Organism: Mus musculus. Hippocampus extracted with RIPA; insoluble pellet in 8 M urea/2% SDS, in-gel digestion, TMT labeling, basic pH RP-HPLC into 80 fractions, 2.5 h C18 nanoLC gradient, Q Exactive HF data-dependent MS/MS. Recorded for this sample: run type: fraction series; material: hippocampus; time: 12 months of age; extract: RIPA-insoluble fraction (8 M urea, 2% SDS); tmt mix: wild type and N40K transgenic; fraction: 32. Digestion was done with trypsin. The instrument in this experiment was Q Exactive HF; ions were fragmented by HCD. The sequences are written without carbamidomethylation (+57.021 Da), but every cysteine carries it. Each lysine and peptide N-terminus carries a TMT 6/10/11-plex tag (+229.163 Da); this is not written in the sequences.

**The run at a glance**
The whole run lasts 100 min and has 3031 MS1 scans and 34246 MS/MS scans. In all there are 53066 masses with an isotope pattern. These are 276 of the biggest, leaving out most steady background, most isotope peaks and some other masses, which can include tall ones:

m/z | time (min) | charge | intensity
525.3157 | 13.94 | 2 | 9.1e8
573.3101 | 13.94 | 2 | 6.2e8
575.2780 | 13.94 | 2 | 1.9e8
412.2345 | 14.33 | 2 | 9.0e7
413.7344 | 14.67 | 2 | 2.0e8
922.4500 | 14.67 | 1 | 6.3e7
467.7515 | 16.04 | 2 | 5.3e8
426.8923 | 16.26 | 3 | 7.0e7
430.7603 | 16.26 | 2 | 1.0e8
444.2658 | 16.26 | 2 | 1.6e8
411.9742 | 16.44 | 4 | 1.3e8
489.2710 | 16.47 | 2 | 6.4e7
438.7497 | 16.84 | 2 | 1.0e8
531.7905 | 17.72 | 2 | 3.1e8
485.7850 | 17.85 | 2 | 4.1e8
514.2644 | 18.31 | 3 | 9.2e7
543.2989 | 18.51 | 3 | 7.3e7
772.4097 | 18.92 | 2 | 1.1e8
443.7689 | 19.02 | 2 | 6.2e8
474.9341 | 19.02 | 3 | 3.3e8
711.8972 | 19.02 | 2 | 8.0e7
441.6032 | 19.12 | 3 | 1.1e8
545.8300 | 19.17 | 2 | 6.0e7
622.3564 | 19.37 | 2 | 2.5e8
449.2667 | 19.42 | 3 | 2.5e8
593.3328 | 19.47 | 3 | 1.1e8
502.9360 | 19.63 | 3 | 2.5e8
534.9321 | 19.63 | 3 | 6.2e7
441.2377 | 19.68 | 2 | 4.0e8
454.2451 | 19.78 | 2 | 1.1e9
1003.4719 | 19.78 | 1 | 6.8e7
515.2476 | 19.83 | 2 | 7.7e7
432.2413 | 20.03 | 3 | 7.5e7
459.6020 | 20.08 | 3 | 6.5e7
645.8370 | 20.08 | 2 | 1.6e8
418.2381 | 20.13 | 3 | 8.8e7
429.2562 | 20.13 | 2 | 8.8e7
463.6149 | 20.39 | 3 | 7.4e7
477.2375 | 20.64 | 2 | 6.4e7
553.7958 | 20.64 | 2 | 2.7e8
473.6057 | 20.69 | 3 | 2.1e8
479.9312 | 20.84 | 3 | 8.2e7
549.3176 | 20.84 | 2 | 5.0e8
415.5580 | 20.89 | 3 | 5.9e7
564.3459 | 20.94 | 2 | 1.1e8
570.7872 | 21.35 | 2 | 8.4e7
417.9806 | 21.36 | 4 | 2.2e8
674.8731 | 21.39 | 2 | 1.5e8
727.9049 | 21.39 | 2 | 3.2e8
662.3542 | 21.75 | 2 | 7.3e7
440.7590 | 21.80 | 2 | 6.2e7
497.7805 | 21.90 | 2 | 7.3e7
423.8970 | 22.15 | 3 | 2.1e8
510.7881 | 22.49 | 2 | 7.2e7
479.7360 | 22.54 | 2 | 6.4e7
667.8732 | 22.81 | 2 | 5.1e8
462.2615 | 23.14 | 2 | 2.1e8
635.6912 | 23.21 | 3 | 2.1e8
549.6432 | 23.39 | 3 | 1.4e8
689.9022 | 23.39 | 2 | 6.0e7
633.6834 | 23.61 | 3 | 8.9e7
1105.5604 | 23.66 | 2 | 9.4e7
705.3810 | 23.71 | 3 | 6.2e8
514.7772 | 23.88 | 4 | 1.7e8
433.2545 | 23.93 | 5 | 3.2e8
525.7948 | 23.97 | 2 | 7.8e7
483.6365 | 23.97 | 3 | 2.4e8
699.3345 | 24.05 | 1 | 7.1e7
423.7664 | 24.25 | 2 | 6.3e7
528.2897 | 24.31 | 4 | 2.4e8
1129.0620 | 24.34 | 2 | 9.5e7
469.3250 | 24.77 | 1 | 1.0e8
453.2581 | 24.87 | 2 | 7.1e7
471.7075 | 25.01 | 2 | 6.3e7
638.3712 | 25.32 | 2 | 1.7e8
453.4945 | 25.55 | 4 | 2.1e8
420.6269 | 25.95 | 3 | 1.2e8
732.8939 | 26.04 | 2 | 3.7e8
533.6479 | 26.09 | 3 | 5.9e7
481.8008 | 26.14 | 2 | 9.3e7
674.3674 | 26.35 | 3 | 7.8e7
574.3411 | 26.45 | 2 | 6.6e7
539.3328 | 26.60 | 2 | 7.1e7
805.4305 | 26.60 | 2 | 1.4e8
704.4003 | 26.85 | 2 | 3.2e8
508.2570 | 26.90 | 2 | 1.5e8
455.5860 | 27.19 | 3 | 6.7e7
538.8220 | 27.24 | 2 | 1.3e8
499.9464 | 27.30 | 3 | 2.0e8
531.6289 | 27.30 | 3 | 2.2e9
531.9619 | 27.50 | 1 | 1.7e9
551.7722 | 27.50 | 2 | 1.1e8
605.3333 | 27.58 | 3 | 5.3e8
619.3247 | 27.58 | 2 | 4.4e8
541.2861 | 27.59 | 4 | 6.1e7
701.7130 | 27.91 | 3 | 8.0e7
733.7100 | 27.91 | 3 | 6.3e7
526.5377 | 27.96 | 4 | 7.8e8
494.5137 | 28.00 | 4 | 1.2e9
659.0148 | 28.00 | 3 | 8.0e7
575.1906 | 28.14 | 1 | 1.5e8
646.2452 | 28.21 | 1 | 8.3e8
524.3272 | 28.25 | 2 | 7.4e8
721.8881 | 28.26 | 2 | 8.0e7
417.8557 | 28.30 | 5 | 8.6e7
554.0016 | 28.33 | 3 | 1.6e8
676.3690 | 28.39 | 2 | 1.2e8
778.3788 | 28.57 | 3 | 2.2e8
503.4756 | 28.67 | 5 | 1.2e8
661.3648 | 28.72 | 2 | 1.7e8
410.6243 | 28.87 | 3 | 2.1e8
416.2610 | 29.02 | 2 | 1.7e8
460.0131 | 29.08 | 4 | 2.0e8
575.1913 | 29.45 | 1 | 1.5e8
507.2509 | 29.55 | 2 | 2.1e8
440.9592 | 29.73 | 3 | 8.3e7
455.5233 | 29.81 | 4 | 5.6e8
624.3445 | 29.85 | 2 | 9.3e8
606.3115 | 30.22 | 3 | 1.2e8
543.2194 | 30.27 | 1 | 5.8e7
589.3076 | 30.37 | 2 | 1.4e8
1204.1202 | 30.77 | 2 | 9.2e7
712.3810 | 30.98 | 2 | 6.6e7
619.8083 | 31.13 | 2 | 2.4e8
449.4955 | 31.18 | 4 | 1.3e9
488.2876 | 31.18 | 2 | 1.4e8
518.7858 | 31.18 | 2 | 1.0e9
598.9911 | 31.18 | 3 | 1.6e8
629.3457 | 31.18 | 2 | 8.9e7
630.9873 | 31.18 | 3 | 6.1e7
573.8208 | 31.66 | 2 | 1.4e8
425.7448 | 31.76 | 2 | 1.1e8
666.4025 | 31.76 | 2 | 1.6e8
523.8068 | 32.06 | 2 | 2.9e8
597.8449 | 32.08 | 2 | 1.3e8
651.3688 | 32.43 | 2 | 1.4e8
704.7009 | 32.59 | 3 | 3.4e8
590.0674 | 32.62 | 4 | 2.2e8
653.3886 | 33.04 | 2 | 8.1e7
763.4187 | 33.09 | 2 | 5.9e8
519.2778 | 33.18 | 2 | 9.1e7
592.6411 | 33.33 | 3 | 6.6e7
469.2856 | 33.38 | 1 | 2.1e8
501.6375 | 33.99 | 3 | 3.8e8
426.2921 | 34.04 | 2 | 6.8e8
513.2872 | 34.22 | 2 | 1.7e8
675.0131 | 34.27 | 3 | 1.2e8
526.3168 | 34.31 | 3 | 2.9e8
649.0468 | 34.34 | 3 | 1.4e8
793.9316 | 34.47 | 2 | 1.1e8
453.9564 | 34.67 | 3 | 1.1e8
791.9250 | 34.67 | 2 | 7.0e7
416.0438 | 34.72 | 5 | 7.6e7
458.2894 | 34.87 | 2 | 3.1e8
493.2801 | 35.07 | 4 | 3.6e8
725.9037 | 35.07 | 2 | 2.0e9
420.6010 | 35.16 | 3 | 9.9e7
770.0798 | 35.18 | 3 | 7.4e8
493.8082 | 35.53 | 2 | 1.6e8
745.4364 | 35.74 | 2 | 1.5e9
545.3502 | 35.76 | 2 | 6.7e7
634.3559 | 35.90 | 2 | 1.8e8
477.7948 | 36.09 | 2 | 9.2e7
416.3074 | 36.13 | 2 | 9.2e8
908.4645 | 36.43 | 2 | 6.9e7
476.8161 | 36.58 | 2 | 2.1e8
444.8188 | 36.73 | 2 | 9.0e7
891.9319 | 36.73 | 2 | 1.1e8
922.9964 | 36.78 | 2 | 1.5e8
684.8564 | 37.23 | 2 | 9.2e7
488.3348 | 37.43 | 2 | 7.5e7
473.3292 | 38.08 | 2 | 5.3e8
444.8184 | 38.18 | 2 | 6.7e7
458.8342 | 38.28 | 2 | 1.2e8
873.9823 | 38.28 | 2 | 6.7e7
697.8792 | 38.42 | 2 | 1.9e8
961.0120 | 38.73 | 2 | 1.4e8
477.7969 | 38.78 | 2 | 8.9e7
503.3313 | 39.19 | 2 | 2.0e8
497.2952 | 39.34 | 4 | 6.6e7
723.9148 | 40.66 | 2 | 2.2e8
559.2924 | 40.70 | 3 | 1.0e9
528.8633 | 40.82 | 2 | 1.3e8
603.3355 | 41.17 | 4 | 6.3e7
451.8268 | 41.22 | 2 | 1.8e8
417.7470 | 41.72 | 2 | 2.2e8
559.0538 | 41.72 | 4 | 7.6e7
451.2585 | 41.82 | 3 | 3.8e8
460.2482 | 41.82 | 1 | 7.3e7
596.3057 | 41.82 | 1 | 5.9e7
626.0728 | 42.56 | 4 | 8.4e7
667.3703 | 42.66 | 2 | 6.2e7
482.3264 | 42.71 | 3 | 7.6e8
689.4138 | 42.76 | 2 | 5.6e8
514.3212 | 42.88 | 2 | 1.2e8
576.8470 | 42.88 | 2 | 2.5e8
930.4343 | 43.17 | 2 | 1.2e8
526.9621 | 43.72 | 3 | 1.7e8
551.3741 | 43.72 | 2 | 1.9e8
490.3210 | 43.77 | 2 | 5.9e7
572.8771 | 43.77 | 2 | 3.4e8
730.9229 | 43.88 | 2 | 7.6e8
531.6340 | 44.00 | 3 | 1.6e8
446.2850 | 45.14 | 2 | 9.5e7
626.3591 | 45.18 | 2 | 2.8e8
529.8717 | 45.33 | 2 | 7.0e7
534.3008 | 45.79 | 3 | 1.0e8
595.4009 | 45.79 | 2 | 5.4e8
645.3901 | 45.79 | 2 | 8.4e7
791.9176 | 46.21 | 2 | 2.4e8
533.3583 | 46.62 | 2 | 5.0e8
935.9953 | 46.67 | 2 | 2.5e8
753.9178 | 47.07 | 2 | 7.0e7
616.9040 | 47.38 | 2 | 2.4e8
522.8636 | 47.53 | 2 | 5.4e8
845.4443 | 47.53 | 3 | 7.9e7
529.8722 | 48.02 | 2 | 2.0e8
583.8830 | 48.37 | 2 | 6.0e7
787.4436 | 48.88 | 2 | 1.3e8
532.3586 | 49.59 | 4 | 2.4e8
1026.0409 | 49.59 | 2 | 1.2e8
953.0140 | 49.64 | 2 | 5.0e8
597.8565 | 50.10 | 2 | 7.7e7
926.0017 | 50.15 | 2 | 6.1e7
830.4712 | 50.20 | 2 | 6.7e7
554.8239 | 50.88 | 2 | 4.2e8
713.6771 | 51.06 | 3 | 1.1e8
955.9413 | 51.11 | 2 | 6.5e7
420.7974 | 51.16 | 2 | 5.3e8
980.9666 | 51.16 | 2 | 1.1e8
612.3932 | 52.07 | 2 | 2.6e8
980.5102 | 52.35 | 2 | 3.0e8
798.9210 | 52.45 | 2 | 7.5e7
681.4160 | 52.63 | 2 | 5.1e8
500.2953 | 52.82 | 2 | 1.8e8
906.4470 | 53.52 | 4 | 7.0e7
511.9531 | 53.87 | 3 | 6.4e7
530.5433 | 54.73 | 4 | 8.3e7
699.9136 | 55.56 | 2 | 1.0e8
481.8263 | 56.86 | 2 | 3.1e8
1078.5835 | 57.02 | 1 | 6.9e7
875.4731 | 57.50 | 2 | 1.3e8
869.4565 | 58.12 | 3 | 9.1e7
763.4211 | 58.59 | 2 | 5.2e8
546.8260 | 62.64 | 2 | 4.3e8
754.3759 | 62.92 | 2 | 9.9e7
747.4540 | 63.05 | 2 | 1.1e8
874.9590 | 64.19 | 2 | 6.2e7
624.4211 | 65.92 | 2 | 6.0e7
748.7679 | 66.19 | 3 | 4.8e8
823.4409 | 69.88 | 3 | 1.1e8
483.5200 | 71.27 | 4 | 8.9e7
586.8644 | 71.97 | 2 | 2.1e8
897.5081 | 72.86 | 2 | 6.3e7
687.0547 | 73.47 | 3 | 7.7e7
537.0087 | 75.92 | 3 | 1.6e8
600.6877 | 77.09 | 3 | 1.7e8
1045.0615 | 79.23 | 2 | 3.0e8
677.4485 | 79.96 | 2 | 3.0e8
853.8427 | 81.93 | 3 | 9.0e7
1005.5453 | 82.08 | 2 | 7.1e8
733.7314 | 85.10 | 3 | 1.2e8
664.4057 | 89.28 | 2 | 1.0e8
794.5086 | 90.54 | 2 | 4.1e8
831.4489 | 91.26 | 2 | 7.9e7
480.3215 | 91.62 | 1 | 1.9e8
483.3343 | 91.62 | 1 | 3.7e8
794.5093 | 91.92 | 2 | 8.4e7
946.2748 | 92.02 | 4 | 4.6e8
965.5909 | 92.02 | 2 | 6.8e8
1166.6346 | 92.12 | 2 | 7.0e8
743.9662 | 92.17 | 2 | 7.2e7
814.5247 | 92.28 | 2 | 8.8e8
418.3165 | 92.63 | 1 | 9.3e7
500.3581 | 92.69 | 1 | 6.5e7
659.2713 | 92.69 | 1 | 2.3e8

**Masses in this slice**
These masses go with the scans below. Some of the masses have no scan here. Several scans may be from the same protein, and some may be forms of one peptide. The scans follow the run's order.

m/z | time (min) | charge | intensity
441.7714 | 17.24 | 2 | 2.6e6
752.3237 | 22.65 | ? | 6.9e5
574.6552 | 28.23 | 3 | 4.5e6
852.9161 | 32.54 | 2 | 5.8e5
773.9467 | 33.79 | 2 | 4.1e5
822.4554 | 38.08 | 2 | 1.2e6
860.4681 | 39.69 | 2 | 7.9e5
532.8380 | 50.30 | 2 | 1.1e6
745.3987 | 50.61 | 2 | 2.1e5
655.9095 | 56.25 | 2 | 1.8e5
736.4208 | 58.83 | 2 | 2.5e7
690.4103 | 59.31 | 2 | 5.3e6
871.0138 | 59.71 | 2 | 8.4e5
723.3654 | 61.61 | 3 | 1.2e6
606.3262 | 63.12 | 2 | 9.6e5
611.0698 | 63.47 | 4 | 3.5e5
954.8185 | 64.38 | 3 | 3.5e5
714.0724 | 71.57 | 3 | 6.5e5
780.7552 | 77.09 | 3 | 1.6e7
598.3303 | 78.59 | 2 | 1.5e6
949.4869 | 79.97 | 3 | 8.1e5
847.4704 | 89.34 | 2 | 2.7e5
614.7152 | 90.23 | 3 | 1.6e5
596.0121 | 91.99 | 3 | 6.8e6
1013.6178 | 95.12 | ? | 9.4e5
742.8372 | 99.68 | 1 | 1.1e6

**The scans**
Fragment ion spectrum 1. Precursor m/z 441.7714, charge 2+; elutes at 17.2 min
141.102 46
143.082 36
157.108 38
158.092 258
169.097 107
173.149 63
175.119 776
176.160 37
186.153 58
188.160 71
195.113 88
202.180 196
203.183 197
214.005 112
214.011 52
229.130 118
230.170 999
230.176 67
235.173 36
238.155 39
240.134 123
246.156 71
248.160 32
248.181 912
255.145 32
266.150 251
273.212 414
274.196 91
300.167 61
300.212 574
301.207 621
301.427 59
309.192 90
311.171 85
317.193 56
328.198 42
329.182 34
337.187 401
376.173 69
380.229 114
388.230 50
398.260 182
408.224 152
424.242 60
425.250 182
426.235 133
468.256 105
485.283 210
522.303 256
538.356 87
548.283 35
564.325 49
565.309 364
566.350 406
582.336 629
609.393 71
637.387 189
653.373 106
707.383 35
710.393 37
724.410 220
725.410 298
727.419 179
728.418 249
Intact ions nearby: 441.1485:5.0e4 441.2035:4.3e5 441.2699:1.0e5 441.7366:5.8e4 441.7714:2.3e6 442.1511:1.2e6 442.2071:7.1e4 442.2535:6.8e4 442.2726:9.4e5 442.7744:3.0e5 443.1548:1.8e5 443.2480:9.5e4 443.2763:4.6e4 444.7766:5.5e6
Fragment matches: 175.119 is y1, 246.156 is y2, 317.193 is y3, 388.230 is y4, 485.283 is y5, 582.336 is y6, 301.207 is b1, 398.260 is b2, 566.350 is b4, 637.387 is b5, 157.108 is y1-H2O, 158.092 is y1-NH3, 229.130 is y2-NH3, 300.167 is y3-NH3, 468.256 is y5-NH3, 565.309 is y6-NH3, 273.212 is a1, 538.356 is a4, 609.393 is a5, 240.134 is internal PAA, 266.150 is internal PPA, 311.171 is internal PAAA, 337.187 is internal PPAA, 408.224 is internal PPAAA, 230.170 is whole tag
Best candidate: APPAAAR 0.99

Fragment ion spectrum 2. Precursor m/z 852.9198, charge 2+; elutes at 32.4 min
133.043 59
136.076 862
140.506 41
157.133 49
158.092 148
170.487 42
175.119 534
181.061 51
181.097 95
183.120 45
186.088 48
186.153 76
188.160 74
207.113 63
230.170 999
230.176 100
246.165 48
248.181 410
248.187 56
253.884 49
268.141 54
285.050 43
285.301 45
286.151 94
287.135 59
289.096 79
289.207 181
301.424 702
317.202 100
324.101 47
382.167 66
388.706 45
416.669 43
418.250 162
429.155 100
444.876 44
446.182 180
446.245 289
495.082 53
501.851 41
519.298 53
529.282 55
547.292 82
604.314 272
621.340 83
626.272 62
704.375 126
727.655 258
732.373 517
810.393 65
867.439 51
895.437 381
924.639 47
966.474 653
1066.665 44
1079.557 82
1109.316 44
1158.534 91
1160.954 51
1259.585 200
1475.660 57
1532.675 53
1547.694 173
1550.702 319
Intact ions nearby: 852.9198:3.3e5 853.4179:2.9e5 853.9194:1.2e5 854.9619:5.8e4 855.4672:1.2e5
Fragment matches: 175.119 is y1, 626.272 is y4, 810.393 is y6, 1158.534 is y9, 1259.585 is y10, 317.202 is b1, 446.245 is b2, 547.292 is b3, 604.314 is b4, 732.373 is b5, 895.437 is b6, 966.474 is b7, 1079.557 is b8, 158.092 is y1-NH3, 286.151 is y2-NH3, 446.182 is y3-NH3, 529.282 is b3-H2O, 289.207 is a1, 418.250 is a2, 519.298 is a3, 704.375 is a5, 867.439 is a6, 186.088 is internal GQ, 287.135 is internal TGQ, 289.096 is internal CQ, 324.101 is internal YC, 133.043 is imm C(cam), 136.076 is imm Y, 230.170 is whole tag
Best candidate: SETGQYAIYCQR 0.99

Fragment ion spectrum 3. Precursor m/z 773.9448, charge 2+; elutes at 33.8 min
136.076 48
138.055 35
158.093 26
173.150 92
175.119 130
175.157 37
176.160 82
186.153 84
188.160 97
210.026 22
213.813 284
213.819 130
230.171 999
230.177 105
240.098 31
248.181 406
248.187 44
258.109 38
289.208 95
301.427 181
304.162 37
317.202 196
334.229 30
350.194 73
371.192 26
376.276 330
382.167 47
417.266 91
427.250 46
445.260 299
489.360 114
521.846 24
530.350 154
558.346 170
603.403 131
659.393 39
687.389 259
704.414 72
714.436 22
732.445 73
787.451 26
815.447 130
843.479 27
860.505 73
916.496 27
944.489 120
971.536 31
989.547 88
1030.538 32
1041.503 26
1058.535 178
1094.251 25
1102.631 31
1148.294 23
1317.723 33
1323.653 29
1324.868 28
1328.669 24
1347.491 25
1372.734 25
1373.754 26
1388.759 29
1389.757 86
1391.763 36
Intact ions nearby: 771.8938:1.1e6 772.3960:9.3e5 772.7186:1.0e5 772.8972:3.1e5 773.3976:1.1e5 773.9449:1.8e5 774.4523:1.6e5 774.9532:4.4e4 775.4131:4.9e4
Fragment matches: 376.276 is y1, 489.360 is y2, 603.403 is y3, 732.445 is y4, 860.505 is y5, 989.547 is y6, 1102.631 is y7, 317.202 is b1, 445.260 is b2, 558.346 is b3, 687.389 is b4, 815.447 is b5, 944.489 is b6, 1058.535 is b7, 714.436 is y4-H2O, 843.479 is y5-NH3, 971.536 is y6-H2O, 427.250 is b2-H2O, 1041.503 is b7-NH3, 289.208 is a1, 417.266 is a2, 530.350 is a3, 659.393 is a4, 787.451 is a5, 916.496 is a6, 1030.538 is a7, 240.098 is internal EQ-H2O, 258.109 is internal EQ, 371.192 is internal QLE, 230.171 is whole tag
Best candidate: SQLEQENIK 0.99

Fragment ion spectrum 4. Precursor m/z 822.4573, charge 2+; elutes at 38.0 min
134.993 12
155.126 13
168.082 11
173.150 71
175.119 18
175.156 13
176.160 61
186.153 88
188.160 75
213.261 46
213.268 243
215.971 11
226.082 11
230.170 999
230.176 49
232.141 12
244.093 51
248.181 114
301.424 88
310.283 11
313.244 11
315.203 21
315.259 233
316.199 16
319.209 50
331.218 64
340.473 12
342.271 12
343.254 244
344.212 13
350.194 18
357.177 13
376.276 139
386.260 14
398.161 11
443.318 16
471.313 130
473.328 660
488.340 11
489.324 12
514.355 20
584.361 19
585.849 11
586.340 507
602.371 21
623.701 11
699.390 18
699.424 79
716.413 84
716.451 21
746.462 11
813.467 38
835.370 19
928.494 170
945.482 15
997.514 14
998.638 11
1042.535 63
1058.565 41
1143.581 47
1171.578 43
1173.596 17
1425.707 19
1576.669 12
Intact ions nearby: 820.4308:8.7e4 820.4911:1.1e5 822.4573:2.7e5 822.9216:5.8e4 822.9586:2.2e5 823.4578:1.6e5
Fragment matches: 376.276 is y1, 473.328 is y2, 602.371 is y3, 716.413 is y4, 945.482 is y6, 1058.565 is y7, 1173.596 is y8, 343.254 is b1, 471.313 is b2, 586.340 is b3, 699.424 is b4, 813.467 is b5, 928.494 is b6, 1042.535 is b7, 1171.578 is b8, 584.361 is y3-H2O, 699.390 is y4-NH3, 315.259 is a1, 443.318 is a2, 1143.581 is a8, 244.093 is internal QD, 357.177 is internal QDI, 230.170 is whole tag
Best candidate: IQDINDNEPK 0.99

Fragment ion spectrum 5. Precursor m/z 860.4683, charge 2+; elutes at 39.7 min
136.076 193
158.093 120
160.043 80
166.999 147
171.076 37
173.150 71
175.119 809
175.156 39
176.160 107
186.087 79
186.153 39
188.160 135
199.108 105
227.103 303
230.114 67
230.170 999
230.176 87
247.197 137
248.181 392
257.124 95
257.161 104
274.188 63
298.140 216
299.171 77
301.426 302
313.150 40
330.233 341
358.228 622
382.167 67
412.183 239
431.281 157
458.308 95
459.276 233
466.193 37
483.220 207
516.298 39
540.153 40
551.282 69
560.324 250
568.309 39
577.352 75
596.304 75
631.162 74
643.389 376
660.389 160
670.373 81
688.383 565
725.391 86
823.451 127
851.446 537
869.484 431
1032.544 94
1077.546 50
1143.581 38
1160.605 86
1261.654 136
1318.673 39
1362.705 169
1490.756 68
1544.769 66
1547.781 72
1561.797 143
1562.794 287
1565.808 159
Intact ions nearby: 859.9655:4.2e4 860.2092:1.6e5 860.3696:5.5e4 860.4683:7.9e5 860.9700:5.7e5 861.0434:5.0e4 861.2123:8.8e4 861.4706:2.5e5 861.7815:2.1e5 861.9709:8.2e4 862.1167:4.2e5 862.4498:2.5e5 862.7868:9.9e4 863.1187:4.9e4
Fragment matches: 175.119 is y1, 274.188 is y2, 458.308 is y4, 643.389 is y6, 869.484 is y8, 1032.544 is y9, 1160.605 is y10, 1261.654 is y11, 1362.705 is y12, 358.228 is b1, 459.276 is b2, 560.324 is b3, 688.383 is b4, 851.446 is b5, 1077.546 is b7, 158.093 is y1-NH3, 257.161 is y2-NH3, 1143.581 is y10-NH3, 670.373 is b4-H2O, 330.233 is a1, 431.281 is a2, 660.389 is a4, 823.451 is a5, 186.087 is internal AN, 199.108 is internal PE-CO, 227.103 is internal PE, 230.114 is internal TQ, 257.124 is internal ANA, 298.140 is internal PEA, 299.171 is internal NAL, 412.183 is internal PEAN, 483.220 is internal PEANA, 596.304 is internal PEANAL, 136.076 is imm Y, 230.170 is whole tag
Best candidate: QTTQYPEANALVR 0.99

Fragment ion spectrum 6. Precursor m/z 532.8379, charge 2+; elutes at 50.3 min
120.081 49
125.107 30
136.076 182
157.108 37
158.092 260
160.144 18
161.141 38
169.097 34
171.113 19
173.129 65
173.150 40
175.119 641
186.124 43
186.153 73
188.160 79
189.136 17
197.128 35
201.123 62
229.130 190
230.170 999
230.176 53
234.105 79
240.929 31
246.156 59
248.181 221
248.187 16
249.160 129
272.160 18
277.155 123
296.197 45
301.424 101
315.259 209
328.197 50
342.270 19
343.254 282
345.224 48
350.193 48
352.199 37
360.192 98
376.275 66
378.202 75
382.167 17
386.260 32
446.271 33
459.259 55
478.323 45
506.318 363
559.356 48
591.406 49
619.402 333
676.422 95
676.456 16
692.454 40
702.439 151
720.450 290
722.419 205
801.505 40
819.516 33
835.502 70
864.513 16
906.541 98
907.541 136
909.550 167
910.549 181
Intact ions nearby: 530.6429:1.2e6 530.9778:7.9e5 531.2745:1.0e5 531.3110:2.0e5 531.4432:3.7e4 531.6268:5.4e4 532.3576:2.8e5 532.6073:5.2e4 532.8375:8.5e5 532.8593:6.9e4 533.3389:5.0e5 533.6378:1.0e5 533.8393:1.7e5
Fragment matches: 175.119 is y1, 246.156 is y2, 345.224 is y3, 446.271 is y4, 559.356 is y5, 722.419 is y6, 343.254 is b1, 506.318 is b2, 619.402 is b3, 720.450 is b4, 819.516 is b5, 157.108 is y1-H2O, 158.092 is y1-NH3, 229.130 is y2-NH3, 328.197 is y3-NH3, 702.439 is b4-H2O, 801.505 is b5-H2O, 315.259 is a1, 478.323 is a2, 591.406 is a3, 692.454 is a4, 171.113 is internal VA, 173.129 is internal TV-CO, 201.123 is internal TV, 249.160 is internal YL-CO, 272.160 is internal TVA, 277.155 is internal YL, 360.192 is internal YLT-H2O, 378.202 is internal YLT, 136.076 is imm Y, 230.170 is whole tag
Best candidate: IYLTVAR 0.85; LYLTVAR 0.10
I/L variants: identical fragment masses.

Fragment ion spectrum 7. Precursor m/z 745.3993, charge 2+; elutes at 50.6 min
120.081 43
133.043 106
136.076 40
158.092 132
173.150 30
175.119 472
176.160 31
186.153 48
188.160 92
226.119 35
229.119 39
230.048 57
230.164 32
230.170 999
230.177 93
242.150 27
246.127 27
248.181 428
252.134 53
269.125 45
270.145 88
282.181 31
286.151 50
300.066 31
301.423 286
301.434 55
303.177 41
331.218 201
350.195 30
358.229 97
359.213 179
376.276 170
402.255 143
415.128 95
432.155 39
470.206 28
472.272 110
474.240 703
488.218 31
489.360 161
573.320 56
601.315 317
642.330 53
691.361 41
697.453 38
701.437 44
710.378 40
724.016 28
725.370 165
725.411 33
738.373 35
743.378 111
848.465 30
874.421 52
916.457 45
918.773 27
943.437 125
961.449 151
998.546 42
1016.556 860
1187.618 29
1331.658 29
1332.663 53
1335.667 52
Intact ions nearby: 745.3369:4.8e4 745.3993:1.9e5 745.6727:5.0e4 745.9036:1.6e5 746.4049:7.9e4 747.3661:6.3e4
Fragment matches: 175.119 is y1, 303.177 is y2, 848.465 is y7, 1016.556 is y9, 359.213 is b1, 474.240 is b2, 642.330 is b4, 743.378 is b5, 874.421 is b6, 961.449 is b7, 1187.618 is b9, 158.092 is y1-NH3, 286.151 is y2-NH3, 998.546 is y9-H2O, 725.370 is b5-H2O, 943.437 is b7-H2O, 331.218 is a1, 242.150 is internal LQ, 252.134 is internal PAT-H2O, 270.145 is internal PAT, 488.218 is internal PATMS, 230.170 is whole tag
Best candidate: EDPATMSLLQR 0.99

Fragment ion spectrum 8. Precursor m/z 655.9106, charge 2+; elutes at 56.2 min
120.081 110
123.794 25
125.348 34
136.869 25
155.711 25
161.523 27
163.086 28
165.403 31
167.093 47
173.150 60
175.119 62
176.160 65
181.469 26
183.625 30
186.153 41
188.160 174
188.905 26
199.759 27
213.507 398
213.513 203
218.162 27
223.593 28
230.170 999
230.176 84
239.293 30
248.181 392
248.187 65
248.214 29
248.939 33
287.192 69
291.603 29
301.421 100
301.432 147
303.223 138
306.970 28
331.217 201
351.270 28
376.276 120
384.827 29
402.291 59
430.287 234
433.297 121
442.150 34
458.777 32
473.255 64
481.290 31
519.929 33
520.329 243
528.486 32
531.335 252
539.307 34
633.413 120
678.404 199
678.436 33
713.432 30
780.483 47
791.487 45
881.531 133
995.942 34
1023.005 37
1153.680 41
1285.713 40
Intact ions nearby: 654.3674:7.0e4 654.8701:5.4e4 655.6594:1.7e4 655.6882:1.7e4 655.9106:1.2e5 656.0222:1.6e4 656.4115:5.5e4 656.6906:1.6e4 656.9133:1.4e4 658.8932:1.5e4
Fragment matches: 376.276 is y1, 433.297 is y2, 520.329 is y3, 633.413 is y4, 780.483 is y5, 881.531 is y6, 331.217 is b1, 430.287 is b2, 531.335 is b3, 678.404 is b4, 791.487 is b5, 303.223 is a1, 402.291 is a2, 120.081 is imm F, 230.170 is whole tag
Best candidate: TVTFLSGK 0.99

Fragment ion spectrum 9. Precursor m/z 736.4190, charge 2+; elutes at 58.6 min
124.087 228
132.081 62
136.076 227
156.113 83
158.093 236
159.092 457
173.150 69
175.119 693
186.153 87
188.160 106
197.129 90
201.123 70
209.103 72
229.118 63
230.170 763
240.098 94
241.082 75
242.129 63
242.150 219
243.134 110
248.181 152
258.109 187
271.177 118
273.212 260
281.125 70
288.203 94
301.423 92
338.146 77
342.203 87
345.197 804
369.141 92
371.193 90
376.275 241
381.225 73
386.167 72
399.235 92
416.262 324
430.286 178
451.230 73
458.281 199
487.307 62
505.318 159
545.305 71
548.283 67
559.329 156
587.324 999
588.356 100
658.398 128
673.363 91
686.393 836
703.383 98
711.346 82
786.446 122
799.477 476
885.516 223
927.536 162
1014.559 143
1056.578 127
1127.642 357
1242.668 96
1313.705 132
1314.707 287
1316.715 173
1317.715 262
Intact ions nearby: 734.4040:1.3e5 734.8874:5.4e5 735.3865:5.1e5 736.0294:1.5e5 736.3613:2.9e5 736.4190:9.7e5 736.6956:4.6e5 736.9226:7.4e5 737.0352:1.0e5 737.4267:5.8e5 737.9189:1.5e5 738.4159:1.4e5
Fragment matches: 175.119 is y1, 288.203 is y2, 416.262 is y3, 545.305 is y4, 673.363 is y5, 786.446 is y6, 885.516 is y7, 1014.559 is y8, 1127.642 is y9, 345.197 is b1, 458.281 is b2, 587.324 is b3, 686.393 is b4, 799.477 is b5, 927.536 is b6, 1056.578 is b7, 158.093 is y1-NH3, 271.177 is y2-NH3, 399.235 is y3-NH3, 430.286 is a2, 559.329 is a3, 658.398 is a4, 201.123 is internal EV-CO, 229.118 is internal EV, 240.098 is internal QE-H2O, 242.150 is internal LQ, 243.134 is internal IE, 258.109 is internal QE, 342.203 is internal IEV, 371.193 is internal LQE, 386.167 is internal QEQ, 230.170 is whole tag
Best candidate: DIEVLQEQIR 0.99

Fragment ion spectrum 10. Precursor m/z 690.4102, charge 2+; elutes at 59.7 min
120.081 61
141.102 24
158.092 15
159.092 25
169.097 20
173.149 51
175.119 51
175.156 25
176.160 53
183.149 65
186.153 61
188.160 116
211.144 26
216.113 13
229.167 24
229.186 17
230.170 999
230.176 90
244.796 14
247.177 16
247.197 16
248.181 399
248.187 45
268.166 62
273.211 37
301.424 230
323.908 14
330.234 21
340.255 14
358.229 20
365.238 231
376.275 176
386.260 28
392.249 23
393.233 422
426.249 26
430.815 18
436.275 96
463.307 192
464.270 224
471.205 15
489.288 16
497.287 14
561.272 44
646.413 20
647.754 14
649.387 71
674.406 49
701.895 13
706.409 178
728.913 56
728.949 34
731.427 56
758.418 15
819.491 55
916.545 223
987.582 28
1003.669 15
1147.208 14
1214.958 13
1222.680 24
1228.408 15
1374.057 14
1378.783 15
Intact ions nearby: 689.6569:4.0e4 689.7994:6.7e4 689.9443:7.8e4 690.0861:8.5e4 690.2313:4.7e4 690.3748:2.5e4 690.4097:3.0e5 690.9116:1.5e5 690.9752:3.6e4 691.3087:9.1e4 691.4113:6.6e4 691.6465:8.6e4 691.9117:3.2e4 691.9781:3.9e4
Fragment matches: 376.275 is y1, 463.307 is y2, 649.387 is y3, 706.409 is y4, 819.491 is y5, 916.545 is y6, 987.582 is y7, 393.233 is b1, 464.270 is b2, 674.406 is b4, 731.427 is b5, 365.238 is a1, 436.275 is a2, 646.413 is a4, 268.166 is internal PLG, 159.092 is imm W, 230.170 is whole tag
Best candidate: YAPLGWSK 0.99

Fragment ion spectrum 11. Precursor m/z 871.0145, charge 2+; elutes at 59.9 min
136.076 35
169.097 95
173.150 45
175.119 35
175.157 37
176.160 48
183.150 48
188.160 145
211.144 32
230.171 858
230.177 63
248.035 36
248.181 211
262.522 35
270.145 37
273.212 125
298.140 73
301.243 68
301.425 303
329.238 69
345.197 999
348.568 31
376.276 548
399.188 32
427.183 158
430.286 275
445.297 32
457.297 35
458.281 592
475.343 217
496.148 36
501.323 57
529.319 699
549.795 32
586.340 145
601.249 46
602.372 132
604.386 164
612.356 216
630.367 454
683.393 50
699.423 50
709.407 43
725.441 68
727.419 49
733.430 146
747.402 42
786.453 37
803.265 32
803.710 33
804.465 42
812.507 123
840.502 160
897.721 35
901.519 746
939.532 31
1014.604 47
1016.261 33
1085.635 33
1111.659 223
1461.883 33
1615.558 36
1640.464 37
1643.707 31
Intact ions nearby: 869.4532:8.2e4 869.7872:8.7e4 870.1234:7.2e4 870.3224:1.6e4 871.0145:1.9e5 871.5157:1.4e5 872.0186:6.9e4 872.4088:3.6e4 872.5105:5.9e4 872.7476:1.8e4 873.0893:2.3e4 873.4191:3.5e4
Fragment matches: 376.276 is y1, 475.343 is y2, 604.386 is y3, 733.430 is y4, 804.465 is y5, 901.519 is y6, 1014.604 is y7, 1111.659 is y8, 345.197 is b1, 458.281 is b2, 529.319 is b3, 630.367 is b4, 727.419 is b5, 840.502 is b6, 786.453 is y5-H2O, 612.356 is b4-H2O, 709.407 is b5-H2O, 430.286 is a2, 501.323 is a3, 602.372 is a4, 699.423 is a5, 812.507 is a6, 169.097 is internal PA, 183.150 is internal PI-CO, 211.144 is internal PI, 270.145 is internal ATP, 298.140 is internal PAE, 427.183 is internal PAEE, 230.171 is whole tag
Best candidate: DIATPIPAEEVK 0.99

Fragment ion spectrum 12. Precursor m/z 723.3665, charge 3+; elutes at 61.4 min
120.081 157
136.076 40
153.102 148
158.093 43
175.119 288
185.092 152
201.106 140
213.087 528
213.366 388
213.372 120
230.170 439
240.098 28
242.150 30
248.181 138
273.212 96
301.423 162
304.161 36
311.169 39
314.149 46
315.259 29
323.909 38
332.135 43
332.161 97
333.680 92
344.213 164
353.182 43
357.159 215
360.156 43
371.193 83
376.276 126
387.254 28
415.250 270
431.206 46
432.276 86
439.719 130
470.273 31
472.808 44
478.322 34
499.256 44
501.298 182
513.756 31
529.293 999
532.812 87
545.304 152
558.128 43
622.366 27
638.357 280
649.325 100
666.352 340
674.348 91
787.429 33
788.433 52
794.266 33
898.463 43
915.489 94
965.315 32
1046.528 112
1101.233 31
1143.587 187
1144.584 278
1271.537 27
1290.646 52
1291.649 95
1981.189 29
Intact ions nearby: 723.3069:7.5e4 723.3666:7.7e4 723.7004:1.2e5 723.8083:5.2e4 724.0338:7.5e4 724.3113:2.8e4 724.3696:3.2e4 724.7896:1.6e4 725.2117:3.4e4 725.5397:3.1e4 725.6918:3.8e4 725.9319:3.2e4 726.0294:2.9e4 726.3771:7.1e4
Fragment matches: 175.119 is y1, 304.161 is y2, 545.304 is y4, 674.348 is y5, 787.429 is y6, 915.489 is y7, 1046.528 is y8, 1143.587 is y9, 1290.646 is y10, 344.213 is b1, 415.250 is b2, 529.293 is b3, 666.352 is b4, 333.680 is b4(2+), 439.719 is b6(2+), 158.093 is y1-NH3, 898.463 is y7-NH3, 649.325 is b4-NH3, 431.206 is b6-NH3(2+), 387.254 is a2, 501.298 is a3, 638.357 is a4, 185.092 is internal PD-CO, 213.087 is internal PD, 242.150 is internal QI, 353.182 is internal QIE-H2O, 357.159 is internal PMQ, 360.156 is internal PDF, 371.193 is internal QIE, 120.081 is imm F, 230.170 is whole tag
Best candidate: NANHPDFPMQIEQLER 0.99

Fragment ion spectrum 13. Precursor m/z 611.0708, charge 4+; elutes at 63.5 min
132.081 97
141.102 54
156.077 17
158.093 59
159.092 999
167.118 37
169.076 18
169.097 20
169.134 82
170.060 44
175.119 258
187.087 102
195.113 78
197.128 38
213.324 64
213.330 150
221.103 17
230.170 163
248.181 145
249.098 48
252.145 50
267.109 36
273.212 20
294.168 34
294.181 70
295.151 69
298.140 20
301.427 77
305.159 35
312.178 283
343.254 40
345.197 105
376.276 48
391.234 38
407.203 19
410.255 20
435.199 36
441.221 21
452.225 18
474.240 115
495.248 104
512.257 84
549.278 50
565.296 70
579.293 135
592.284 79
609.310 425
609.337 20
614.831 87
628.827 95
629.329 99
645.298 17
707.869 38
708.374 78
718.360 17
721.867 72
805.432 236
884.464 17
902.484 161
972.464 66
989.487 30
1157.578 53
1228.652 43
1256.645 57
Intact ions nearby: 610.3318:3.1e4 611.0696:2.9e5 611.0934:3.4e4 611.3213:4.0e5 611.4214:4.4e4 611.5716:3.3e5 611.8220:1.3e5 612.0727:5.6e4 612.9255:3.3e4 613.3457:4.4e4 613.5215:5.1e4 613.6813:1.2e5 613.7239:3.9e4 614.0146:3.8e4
Fragment matches: 175.119 is y1, 312.178 is y2, 441.221 is y3, 512.257 is y4, 609.310 is y5, 305.159 is y5(2+), 708.374 is y6, 805.432 is y7, 902.484 is y8, 345.197 is b1, 474.240 is b2, 718.360 is b4, 989.487 is b6, 495.248 is b6(2+), 1157.578 is b8, 579.293 is b8(2+), 1256.645 is b9, 628.827 is b9(2+), 721.867 is b10(2+), 158.093 is y1-NH3, 294.168 is y2-H2O, 295.151 is y2-NH3, 592.284 is y5-NH3, 972.464 is b6-NH3, 1228.652 is a9, 141.102 is internal PA-CO, 167.118 is internal PP-CO, 169.097 is internal PA, 169.134 is internal PV-CO, 195.113 is internal PP, 197.128 is internal PV, 249.098 is internal EH-H2O, 267.109 is internal EH, 294.181 is internal PPV, 298.140 is internal PAE, 391.234 is internal PPPV, 435.199 is internal PAEH, 159.092 is imm W, 230.170 is whole tag, 629.329 is b9(2+) isotope
Best candidate: DEPFRDPAVWPPPVPAEHR 0.99

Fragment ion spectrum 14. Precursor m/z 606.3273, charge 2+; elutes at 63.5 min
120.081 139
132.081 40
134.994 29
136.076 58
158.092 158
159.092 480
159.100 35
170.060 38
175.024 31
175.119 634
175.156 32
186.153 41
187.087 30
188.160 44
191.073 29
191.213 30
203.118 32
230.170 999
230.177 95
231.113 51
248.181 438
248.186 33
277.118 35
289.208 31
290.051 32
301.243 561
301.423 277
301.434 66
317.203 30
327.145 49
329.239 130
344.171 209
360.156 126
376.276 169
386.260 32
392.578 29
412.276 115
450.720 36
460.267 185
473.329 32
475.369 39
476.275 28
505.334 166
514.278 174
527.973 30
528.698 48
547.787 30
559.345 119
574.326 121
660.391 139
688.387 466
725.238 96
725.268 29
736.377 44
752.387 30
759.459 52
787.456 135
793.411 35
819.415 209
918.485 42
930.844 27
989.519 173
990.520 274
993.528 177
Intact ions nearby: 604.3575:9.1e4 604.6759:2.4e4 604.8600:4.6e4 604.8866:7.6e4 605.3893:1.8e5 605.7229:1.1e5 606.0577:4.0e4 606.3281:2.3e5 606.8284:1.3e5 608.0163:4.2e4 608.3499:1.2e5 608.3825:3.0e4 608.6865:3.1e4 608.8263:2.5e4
Fragment matches: 175.119 is y1, 460.267 is y3, 736.377 is y5, 329.239 is b1, 476.275 is b2, 752.387 is b4, 158.092 is y1-NH3, 344.171 is y2-NH3, 819.415 is y6-CH4SO, 412.276 is b2-CH4SO, 559.345 is b3-CH4SO, 688.387 is b4-CH4SO, 787.456 is b5-CH4SO, 301.243 is a1, 574.326 is parent-CH4SO(2+), 120.081 is imm F, 159.092 is imm W, 230.170 is whole tag
Best candidate: VM(ox)FEVWR 0.85

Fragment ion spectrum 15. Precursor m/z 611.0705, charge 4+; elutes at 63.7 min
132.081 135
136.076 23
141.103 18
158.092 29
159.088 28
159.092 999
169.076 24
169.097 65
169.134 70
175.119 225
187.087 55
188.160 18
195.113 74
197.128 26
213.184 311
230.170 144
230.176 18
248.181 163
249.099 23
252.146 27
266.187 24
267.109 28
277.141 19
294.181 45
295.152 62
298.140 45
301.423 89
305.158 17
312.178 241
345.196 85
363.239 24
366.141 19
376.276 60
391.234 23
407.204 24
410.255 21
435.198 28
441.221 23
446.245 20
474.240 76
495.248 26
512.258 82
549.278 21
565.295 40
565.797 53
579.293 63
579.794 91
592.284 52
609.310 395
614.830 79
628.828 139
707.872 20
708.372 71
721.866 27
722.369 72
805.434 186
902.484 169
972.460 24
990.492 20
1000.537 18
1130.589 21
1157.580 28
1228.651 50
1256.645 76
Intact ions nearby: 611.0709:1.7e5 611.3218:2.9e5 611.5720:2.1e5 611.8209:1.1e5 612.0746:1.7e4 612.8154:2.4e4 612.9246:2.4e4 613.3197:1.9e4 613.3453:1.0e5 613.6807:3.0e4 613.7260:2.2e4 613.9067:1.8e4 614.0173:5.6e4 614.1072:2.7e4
The same precursor as scan 13 and at about the same time. The peaks in common include that scan's y1, y2, y3, y4, y5, y5(2+), y7 and y8.
Fragment matches: 175.119 is y1, 312.178 is y2, 441.221 is y3, 512.258 is y4, 609.310 is y5, 305.158 is y5(2+), 805.434 is y7, 902.484 is y8, 345.196 is b1, 474.240 is b2, 495.248 is b6(2+), 1157.580 is b8, 579.293 is b8(2+), 1256.645 is b9, 628.828 is b9(2+), 721.866 is b10(2+), 158.092 is y1-NH3, 295.152 is y2-NH3, 592.284 is y5-NH3, 972.460 is b6-NH3, 446.245 is a2, 1228.651 is a9, 141.103 is internal PA-CO, 169.097 is internal PA, 169.134 is internal PV-CO, 195.113 is internal PP, 197.128 is internal PV, 249.099 is internal EH-H2O, 267.109 is internal EH, 294.181 is internal PPV, 298.140 is internal PAE, 391.234 is internal PPPV, 435.198 is internal PAEH, 159.092 is imm W, 230.170 is whole tag
Best candidate: DEPFRDPAVWPPPVPAEHR 0.99

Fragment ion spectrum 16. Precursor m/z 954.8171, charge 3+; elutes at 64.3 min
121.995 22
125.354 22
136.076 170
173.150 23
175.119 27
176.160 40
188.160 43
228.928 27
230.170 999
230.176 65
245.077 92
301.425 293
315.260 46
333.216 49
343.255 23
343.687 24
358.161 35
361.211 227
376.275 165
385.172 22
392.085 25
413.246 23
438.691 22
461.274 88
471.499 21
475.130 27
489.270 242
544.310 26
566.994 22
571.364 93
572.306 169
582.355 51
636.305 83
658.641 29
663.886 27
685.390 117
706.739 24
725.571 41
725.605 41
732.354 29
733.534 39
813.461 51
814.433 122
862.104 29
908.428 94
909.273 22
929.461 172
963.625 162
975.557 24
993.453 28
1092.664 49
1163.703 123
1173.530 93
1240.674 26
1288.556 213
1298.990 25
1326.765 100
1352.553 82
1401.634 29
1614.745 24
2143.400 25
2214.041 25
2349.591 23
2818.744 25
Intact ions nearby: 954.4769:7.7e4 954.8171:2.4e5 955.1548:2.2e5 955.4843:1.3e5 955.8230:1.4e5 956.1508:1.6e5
Fragment matches: 376.275 is y1, 733.534 is y2, 963.625 is y4, 1092.664 is y5, 1163.703 is y6, 582.355 is y6(2+), 1326.765 is y7, 663.886 is y7(2+), 813.461 is y10(2+), 361.211 is b1, 489.270 is b2, 636.305 is b3, 993.453 is b6, 1352.553 is b9, 572.306 is b3-CH4SO, 685.390 is b4-CH4SO, 814.433 is b5-CH4SO, 929.461 is b6-CH4SO, 1173.530 is b8-CH4SO, 1288.556 is b9-CH4SO, 1401.634 is b10-CH4SO, 333.216 is a1, 461.274 is a2, 358.161 is internal LED, 475.130 is internal DEDD, 136.076 is imm Y, 230.170 is whole tag
Best candidate: MQM(ox)LEDEDDLAYAETEKK 0.99

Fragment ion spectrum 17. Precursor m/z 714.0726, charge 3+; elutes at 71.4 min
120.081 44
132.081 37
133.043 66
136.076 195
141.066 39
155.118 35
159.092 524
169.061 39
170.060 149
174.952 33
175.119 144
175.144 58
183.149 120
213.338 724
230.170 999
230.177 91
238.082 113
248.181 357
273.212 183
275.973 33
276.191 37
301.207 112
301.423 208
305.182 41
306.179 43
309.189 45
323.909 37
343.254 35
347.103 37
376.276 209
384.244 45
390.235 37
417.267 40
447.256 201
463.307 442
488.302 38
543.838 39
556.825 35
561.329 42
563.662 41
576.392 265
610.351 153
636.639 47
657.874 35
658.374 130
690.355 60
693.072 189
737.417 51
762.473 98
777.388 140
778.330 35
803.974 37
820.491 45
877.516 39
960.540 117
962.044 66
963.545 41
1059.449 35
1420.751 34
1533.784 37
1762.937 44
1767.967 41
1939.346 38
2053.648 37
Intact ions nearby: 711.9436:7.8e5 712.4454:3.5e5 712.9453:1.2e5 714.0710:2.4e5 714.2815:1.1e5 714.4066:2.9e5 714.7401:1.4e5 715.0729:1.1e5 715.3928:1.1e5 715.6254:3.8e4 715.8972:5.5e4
Fragment matches: 376.276 is y1, 463.307 is y2, 576.392 is y3, 762.473 is y4, 963.545 is y6, 301.207 is b1, 384.244 is b2-CH4SO, 273.212 is a1, 390.235 is internal ILY, 136.076 is imm Y, 159.092 is imm W, 230.170 is whole tag
Best candidate: AM(ox)SRPILYSNWLSK 0.90

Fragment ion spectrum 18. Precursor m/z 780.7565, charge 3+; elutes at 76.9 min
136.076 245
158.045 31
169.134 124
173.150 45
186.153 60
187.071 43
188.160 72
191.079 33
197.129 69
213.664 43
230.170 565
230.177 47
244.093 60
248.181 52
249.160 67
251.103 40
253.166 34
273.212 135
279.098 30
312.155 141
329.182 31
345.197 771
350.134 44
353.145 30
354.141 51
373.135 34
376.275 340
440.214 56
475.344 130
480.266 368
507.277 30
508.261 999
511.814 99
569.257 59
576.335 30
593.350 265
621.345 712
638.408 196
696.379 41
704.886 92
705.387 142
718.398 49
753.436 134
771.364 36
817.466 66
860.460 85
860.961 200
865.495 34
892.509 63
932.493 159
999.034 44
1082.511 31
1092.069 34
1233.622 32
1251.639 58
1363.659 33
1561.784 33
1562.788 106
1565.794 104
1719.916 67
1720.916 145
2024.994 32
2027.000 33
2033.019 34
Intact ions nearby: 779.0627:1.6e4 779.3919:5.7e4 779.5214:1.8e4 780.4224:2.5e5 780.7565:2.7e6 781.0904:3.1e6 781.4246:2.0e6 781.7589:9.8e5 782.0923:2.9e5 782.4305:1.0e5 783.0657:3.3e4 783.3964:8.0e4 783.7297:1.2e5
Fragment matches: 376.275 is y1, 475.344 is y2, 638.408 is y3, 753.436 is y4, 511.814 is y6(2+), 576.335 is y7(2+), 704.886 is y9(2+), 1719.916 is y12, 860.460 is y12(2+), 345.197 is b1, 508.261 is b2, 621.345 is b3, 718.398 is b4, 817.466 is b5, 932.493 is b6, 892.509 is y5-NH3, 696.379 is y9-NH3(2+), 480.266 is a2, 593.350 is a3, 169.134 is internal PV-CO, 197.129 is internal PV, 244.093 is internal DQ, 251.103 is internal DY-CO, 279.098 is internal DY, 312.155 is internal PVD, 373.135 is internal DQE, 440.214 is internal PVDQ, 569.257 is internal PVDQE, 136.076 is imm Y, 230.170 is whole tag, 705.387 is y9(2+) isotope
Best candidate: DYIPVDQEELRDYVK 0.99

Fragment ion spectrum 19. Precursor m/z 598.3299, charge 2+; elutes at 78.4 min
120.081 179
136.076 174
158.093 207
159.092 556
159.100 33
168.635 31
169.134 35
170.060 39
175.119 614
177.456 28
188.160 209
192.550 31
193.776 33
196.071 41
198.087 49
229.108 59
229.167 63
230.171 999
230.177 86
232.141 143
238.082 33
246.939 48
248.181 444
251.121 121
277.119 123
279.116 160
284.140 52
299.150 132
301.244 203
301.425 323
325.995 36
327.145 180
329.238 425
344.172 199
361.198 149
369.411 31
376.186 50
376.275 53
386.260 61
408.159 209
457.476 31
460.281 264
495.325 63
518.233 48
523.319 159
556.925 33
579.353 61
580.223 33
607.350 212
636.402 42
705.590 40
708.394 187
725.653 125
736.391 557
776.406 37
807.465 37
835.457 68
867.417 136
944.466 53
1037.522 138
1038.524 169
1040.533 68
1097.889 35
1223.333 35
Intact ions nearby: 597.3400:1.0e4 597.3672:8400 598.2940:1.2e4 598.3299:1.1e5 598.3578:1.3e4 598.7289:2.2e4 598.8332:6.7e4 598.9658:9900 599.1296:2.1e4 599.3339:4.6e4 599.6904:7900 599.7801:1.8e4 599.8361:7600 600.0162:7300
Compared with scan 14, this peptide measures about 15.99 Da lighter. Recurring here: that scan's b1 and y1. Shifted by that mass: that scan's b2 to 460.281, b4 to 736.391.
Fragment matches: 175.119 is y1, 361.198 is y2, 867.417 is y6, 329.238 is b1, 460.281 is b2, 607.350 is b3, 736.391 is b4, 835.457 is b5, 158.093 is y1-NH3, 344.172 is y2-NH3, 301.244 is a1, 579.353 is a3, 708.394 is a4, 807.465 is a5, 251.121 is internal MF-CO, 277.119 is internal FE, 279.116 is internal MF, 376.186 is internal FEV, 408.159 is internal MFE, 120.081 is imm F, 159.092 is imm W, 230.171 is whole tag
Best candidate: VMFEVWR 0.98

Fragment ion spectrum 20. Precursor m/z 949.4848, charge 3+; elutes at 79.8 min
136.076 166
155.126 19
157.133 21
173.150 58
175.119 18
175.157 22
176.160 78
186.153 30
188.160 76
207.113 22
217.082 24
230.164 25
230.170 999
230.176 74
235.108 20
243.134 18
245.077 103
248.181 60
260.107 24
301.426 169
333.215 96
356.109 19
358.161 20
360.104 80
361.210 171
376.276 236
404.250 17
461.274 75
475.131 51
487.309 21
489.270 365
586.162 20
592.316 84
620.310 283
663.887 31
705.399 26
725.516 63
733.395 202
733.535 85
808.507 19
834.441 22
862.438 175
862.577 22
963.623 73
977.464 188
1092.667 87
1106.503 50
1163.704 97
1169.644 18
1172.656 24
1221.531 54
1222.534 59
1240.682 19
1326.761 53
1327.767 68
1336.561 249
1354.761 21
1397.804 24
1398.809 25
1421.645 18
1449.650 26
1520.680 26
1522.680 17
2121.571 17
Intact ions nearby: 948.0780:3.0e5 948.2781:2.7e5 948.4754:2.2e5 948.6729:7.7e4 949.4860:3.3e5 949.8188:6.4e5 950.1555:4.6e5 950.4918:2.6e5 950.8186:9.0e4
Against scan 16, the neutral mass is about 16.00 Da lighter. Shared peaks include that scan's b2, y1, y2, y4, y5, y6, y7 and y7(2+). Moved by the same mass: that scan's b3 to 620.310, b6 to 977.464, b9 to 1336.561.
Fragment matches: 376.276 is y1, 733.535 is y2, 862.577 is y3, 963.623 is y4, 1092.667 is y5, 1163.704 is y6, 1326.761 is y7, 663.887 is y7(2+), 1397.804 is y8, 361.210 is b1, 489.270 is b2, 620.310 is b3, 733.395 is b4, 862.438 is b5, 977.464 is b6, 1106.503 is b7, 1221.531 is b8, 1336.561 is b9, 1449.650 is b10, 1520.680 is b11, 333.215 is a1, 461.274 is a2, 592.316 is a3, 705.399 is a4, 834.441 is a5, 1421.645 is a10, 207.113 is internal AY-CO, 217.082 is internal ED-CO, 235.108 is internal AY, 243.134 is internal LE, 245.077 is internal ED, 260.107 is internal QM, 358.161 is internal LED, 360.104 is internal DED, 475.131 is internal DEDD, 487.309 is internal EK, 136.076 is imm Y, 230.170 is whole tag, 1222.534 is b8 isotope, 1327.767 is y7 isotope, 1398.809 is y8 isotope
Best candidate: MQMLEDEDDLAYAETEKK 0.99

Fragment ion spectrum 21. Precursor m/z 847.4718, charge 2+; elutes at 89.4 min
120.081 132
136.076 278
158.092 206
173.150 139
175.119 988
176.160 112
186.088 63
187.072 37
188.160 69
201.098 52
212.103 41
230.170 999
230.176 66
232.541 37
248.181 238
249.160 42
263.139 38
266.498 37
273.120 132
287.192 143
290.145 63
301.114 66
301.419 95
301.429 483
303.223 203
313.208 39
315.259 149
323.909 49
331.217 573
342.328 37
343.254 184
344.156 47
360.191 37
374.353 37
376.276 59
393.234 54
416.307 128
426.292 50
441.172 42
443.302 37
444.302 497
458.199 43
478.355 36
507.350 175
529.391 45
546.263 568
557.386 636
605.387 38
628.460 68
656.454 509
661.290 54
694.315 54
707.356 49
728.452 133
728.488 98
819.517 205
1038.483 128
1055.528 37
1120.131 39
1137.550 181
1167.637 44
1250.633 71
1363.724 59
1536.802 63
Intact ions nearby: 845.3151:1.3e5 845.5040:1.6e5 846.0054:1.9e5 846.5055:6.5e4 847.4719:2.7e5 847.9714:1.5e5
Fragment matches: 175.119 is y1, 290.145 is y2, 546.263 is y5, 661.290 is y6, 1038.483 is y9, 1137.550 is y10, 1250.633 is y11, 1363.724 is y12, 331.217 is b1, 444.302 is b2, 557.386 is b3, 656.454 is b4, 819.517 is b5, 158.092 is y1-NH3, 273.120 is y2-NH3, 344.156 is y3-NH3, 458.199 is y4-NH3, 426.292 is b2-H2O, 303.223 is a1, 416.307 is a2, 529.391 is a3, 628.460 is a4, 186.088 is internal AN, 187.072 is internal DA, 263.139 is internal VY, 301.114 is internal DAN, 136.076 is imm Y, 230.170 is whole tag
Best candidate: TLLVYLTDANADR 0.99

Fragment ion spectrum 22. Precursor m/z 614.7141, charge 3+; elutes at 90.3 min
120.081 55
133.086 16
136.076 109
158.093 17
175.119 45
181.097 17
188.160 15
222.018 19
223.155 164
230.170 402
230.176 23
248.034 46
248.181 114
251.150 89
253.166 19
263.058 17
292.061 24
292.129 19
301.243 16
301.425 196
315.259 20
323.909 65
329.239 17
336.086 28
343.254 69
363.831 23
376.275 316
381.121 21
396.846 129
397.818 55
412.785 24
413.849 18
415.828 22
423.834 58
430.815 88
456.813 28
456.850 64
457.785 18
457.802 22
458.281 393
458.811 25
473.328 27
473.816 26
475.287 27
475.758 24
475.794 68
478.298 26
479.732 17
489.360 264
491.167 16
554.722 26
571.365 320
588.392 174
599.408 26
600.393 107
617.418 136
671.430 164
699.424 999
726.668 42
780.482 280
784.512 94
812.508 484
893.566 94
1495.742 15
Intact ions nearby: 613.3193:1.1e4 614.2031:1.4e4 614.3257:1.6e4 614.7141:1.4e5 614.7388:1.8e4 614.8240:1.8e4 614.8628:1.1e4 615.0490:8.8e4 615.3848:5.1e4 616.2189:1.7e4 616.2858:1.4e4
Fragment matches: 376.275 is y1, 489.360 is y2, 617.418 is y3, 780.482 is y4, 893.566 is y5, 343.254 is b1, 458.281 is b2, 571.365 is b3, 699.424 is b4, 812.508 is b5, 475.287 is b6(2+), 599.408 is y3-H2O, 600.393 is y3-NH3, 315.259 is a1, 671.430 is a4, 784.512 is a5, 223.155 is internal LH-CO, 251.150 is internal LH, 292.129 is internal YQ, 136.076 is imm Y, 230.170 is whole tag
Best candidate: LDLQLHIYQLK 0.99

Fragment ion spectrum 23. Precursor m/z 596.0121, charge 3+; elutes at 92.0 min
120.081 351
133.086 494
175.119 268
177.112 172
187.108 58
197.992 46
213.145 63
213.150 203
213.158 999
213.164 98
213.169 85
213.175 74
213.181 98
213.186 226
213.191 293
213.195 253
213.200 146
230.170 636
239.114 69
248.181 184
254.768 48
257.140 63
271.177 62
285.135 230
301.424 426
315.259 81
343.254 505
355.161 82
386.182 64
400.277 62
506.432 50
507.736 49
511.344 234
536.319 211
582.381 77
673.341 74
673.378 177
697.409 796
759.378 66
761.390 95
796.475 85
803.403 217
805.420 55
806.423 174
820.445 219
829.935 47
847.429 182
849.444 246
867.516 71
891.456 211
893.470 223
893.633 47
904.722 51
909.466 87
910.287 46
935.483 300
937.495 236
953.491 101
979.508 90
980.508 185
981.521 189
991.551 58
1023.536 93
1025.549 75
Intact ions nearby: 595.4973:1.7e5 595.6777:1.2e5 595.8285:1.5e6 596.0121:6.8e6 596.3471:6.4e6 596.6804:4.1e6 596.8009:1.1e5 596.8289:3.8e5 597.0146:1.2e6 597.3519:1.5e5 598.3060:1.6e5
Fragment matches: 175.119 is y1, 536.319 is y4, 673.378 is y5, 820.445 is y6, 343.254 is b1, 511.344 is b3, 582.381 is b4, 697.409 is b5, 796.475 is b6, 867.516 is b7, 271.177 is y2-NH3, 315.259 is a1, 355.161 is internal PAAD, 386.182 is internal FHT, 120.081 is imm F, 230.170 is whole tag
Best candidate: LPAADVAVFHTFLR 0.99

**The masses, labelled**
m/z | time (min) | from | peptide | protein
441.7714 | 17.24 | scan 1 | APPAAAR | Cadps2
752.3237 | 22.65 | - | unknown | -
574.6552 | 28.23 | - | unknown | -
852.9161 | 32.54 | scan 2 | SETGQYAIYCQR | Plekhh1
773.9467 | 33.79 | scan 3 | SQLEQENIK | Nr1d2
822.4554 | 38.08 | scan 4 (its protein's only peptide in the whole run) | IQDINDNEPK | Cdh20 (or a close relative) (rests on one peptide)
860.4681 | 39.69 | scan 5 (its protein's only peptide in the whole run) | QTTQYPEANALVR | C1qc (rests on one peptide)
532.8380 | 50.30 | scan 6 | IYLTVAR | Plekhh1 (or a close relative)
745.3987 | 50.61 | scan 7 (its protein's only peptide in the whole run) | EDPATMSLLQR | Garre1 (rests on one peptide)
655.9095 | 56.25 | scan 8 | TVTFLSGK | Nr1d2
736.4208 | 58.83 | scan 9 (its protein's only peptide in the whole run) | DIEVLQEQIR | Fam81a (rests on one peptide)
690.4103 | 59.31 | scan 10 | YAPLGWSK | Dync1h1
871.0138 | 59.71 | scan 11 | DIATPIPAEEVK | Cadps2
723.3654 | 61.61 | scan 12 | NANHPDFPMQIEQLER | Dync1h1
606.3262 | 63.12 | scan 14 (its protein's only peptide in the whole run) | VM(ox)FEVWR | Ncbp1 (rests on one peptide)
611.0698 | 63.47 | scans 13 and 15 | DEPFRDPAVWPPPVPAEHR | Katnal1
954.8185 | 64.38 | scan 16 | MQM(ox)LEDEDDLAYAETEKK | Dync1h1
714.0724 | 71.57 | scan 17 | AM(ox)SRPILYSNWLSK | Dync1h1
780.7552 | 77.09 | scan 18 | DYIPVDQEELRDYVK | Dync1h1
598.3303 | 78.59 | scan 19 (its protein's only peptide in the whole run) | VMFEVWR | Ncbp1 (rests on one peptide)
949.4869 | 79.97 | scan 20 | MQMLEDEDDLAYAETEKK | Dync1h1
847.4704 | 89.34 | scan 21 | TLLVYLTDANADR | Tep1
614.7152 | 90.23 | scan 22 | LDLQLHIYQLK | Cadps2
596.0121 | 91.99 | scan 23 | LPAADVAVFHTFLR | Tep1
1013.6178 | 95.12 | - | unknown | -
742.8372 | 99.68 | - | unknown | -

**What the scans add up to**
- Scans 1, 11 and 22: 3 peptides of Calcium-dependent secretion activator 2 (Cadps2, Q8BYR5). These scans cover residues 32-38, 790-801 and 1223-1233 of its 1297 residues.
- Scans 2 and 6: 2 peptides of Pleckstrin homology domain-containing family H member 1 (Plekhh1, Q80TI1). These scans cover residues 945-956 and 1208-1214 of its 1356 residues. 1 of the peptides could also come from a close relative.
- Scans 3 and 8: 2 peptides of Nuclear receptor subfamily 1 group D member 2 (Nr1d2, Q60674). These scans cover residues 231-239 and 457-464 of its 576 residues.
- Scans 10, 12, 16, 17, 18 and 20: 5 peptides of Cytoplasmic dynein 1 heavy chain 1 (Dync1h1, Q9JHU4). These scans cover residues 2471-2486, 2864-2892, 4194-4201 and 4344-4361 of its 4644 residues.
- Scans 21 and 23: 2 peptides of Telomerase protein component 1 (Tep1, P97499). These scans cover residues 687-699 and 1607-1620 of its 2629 residues.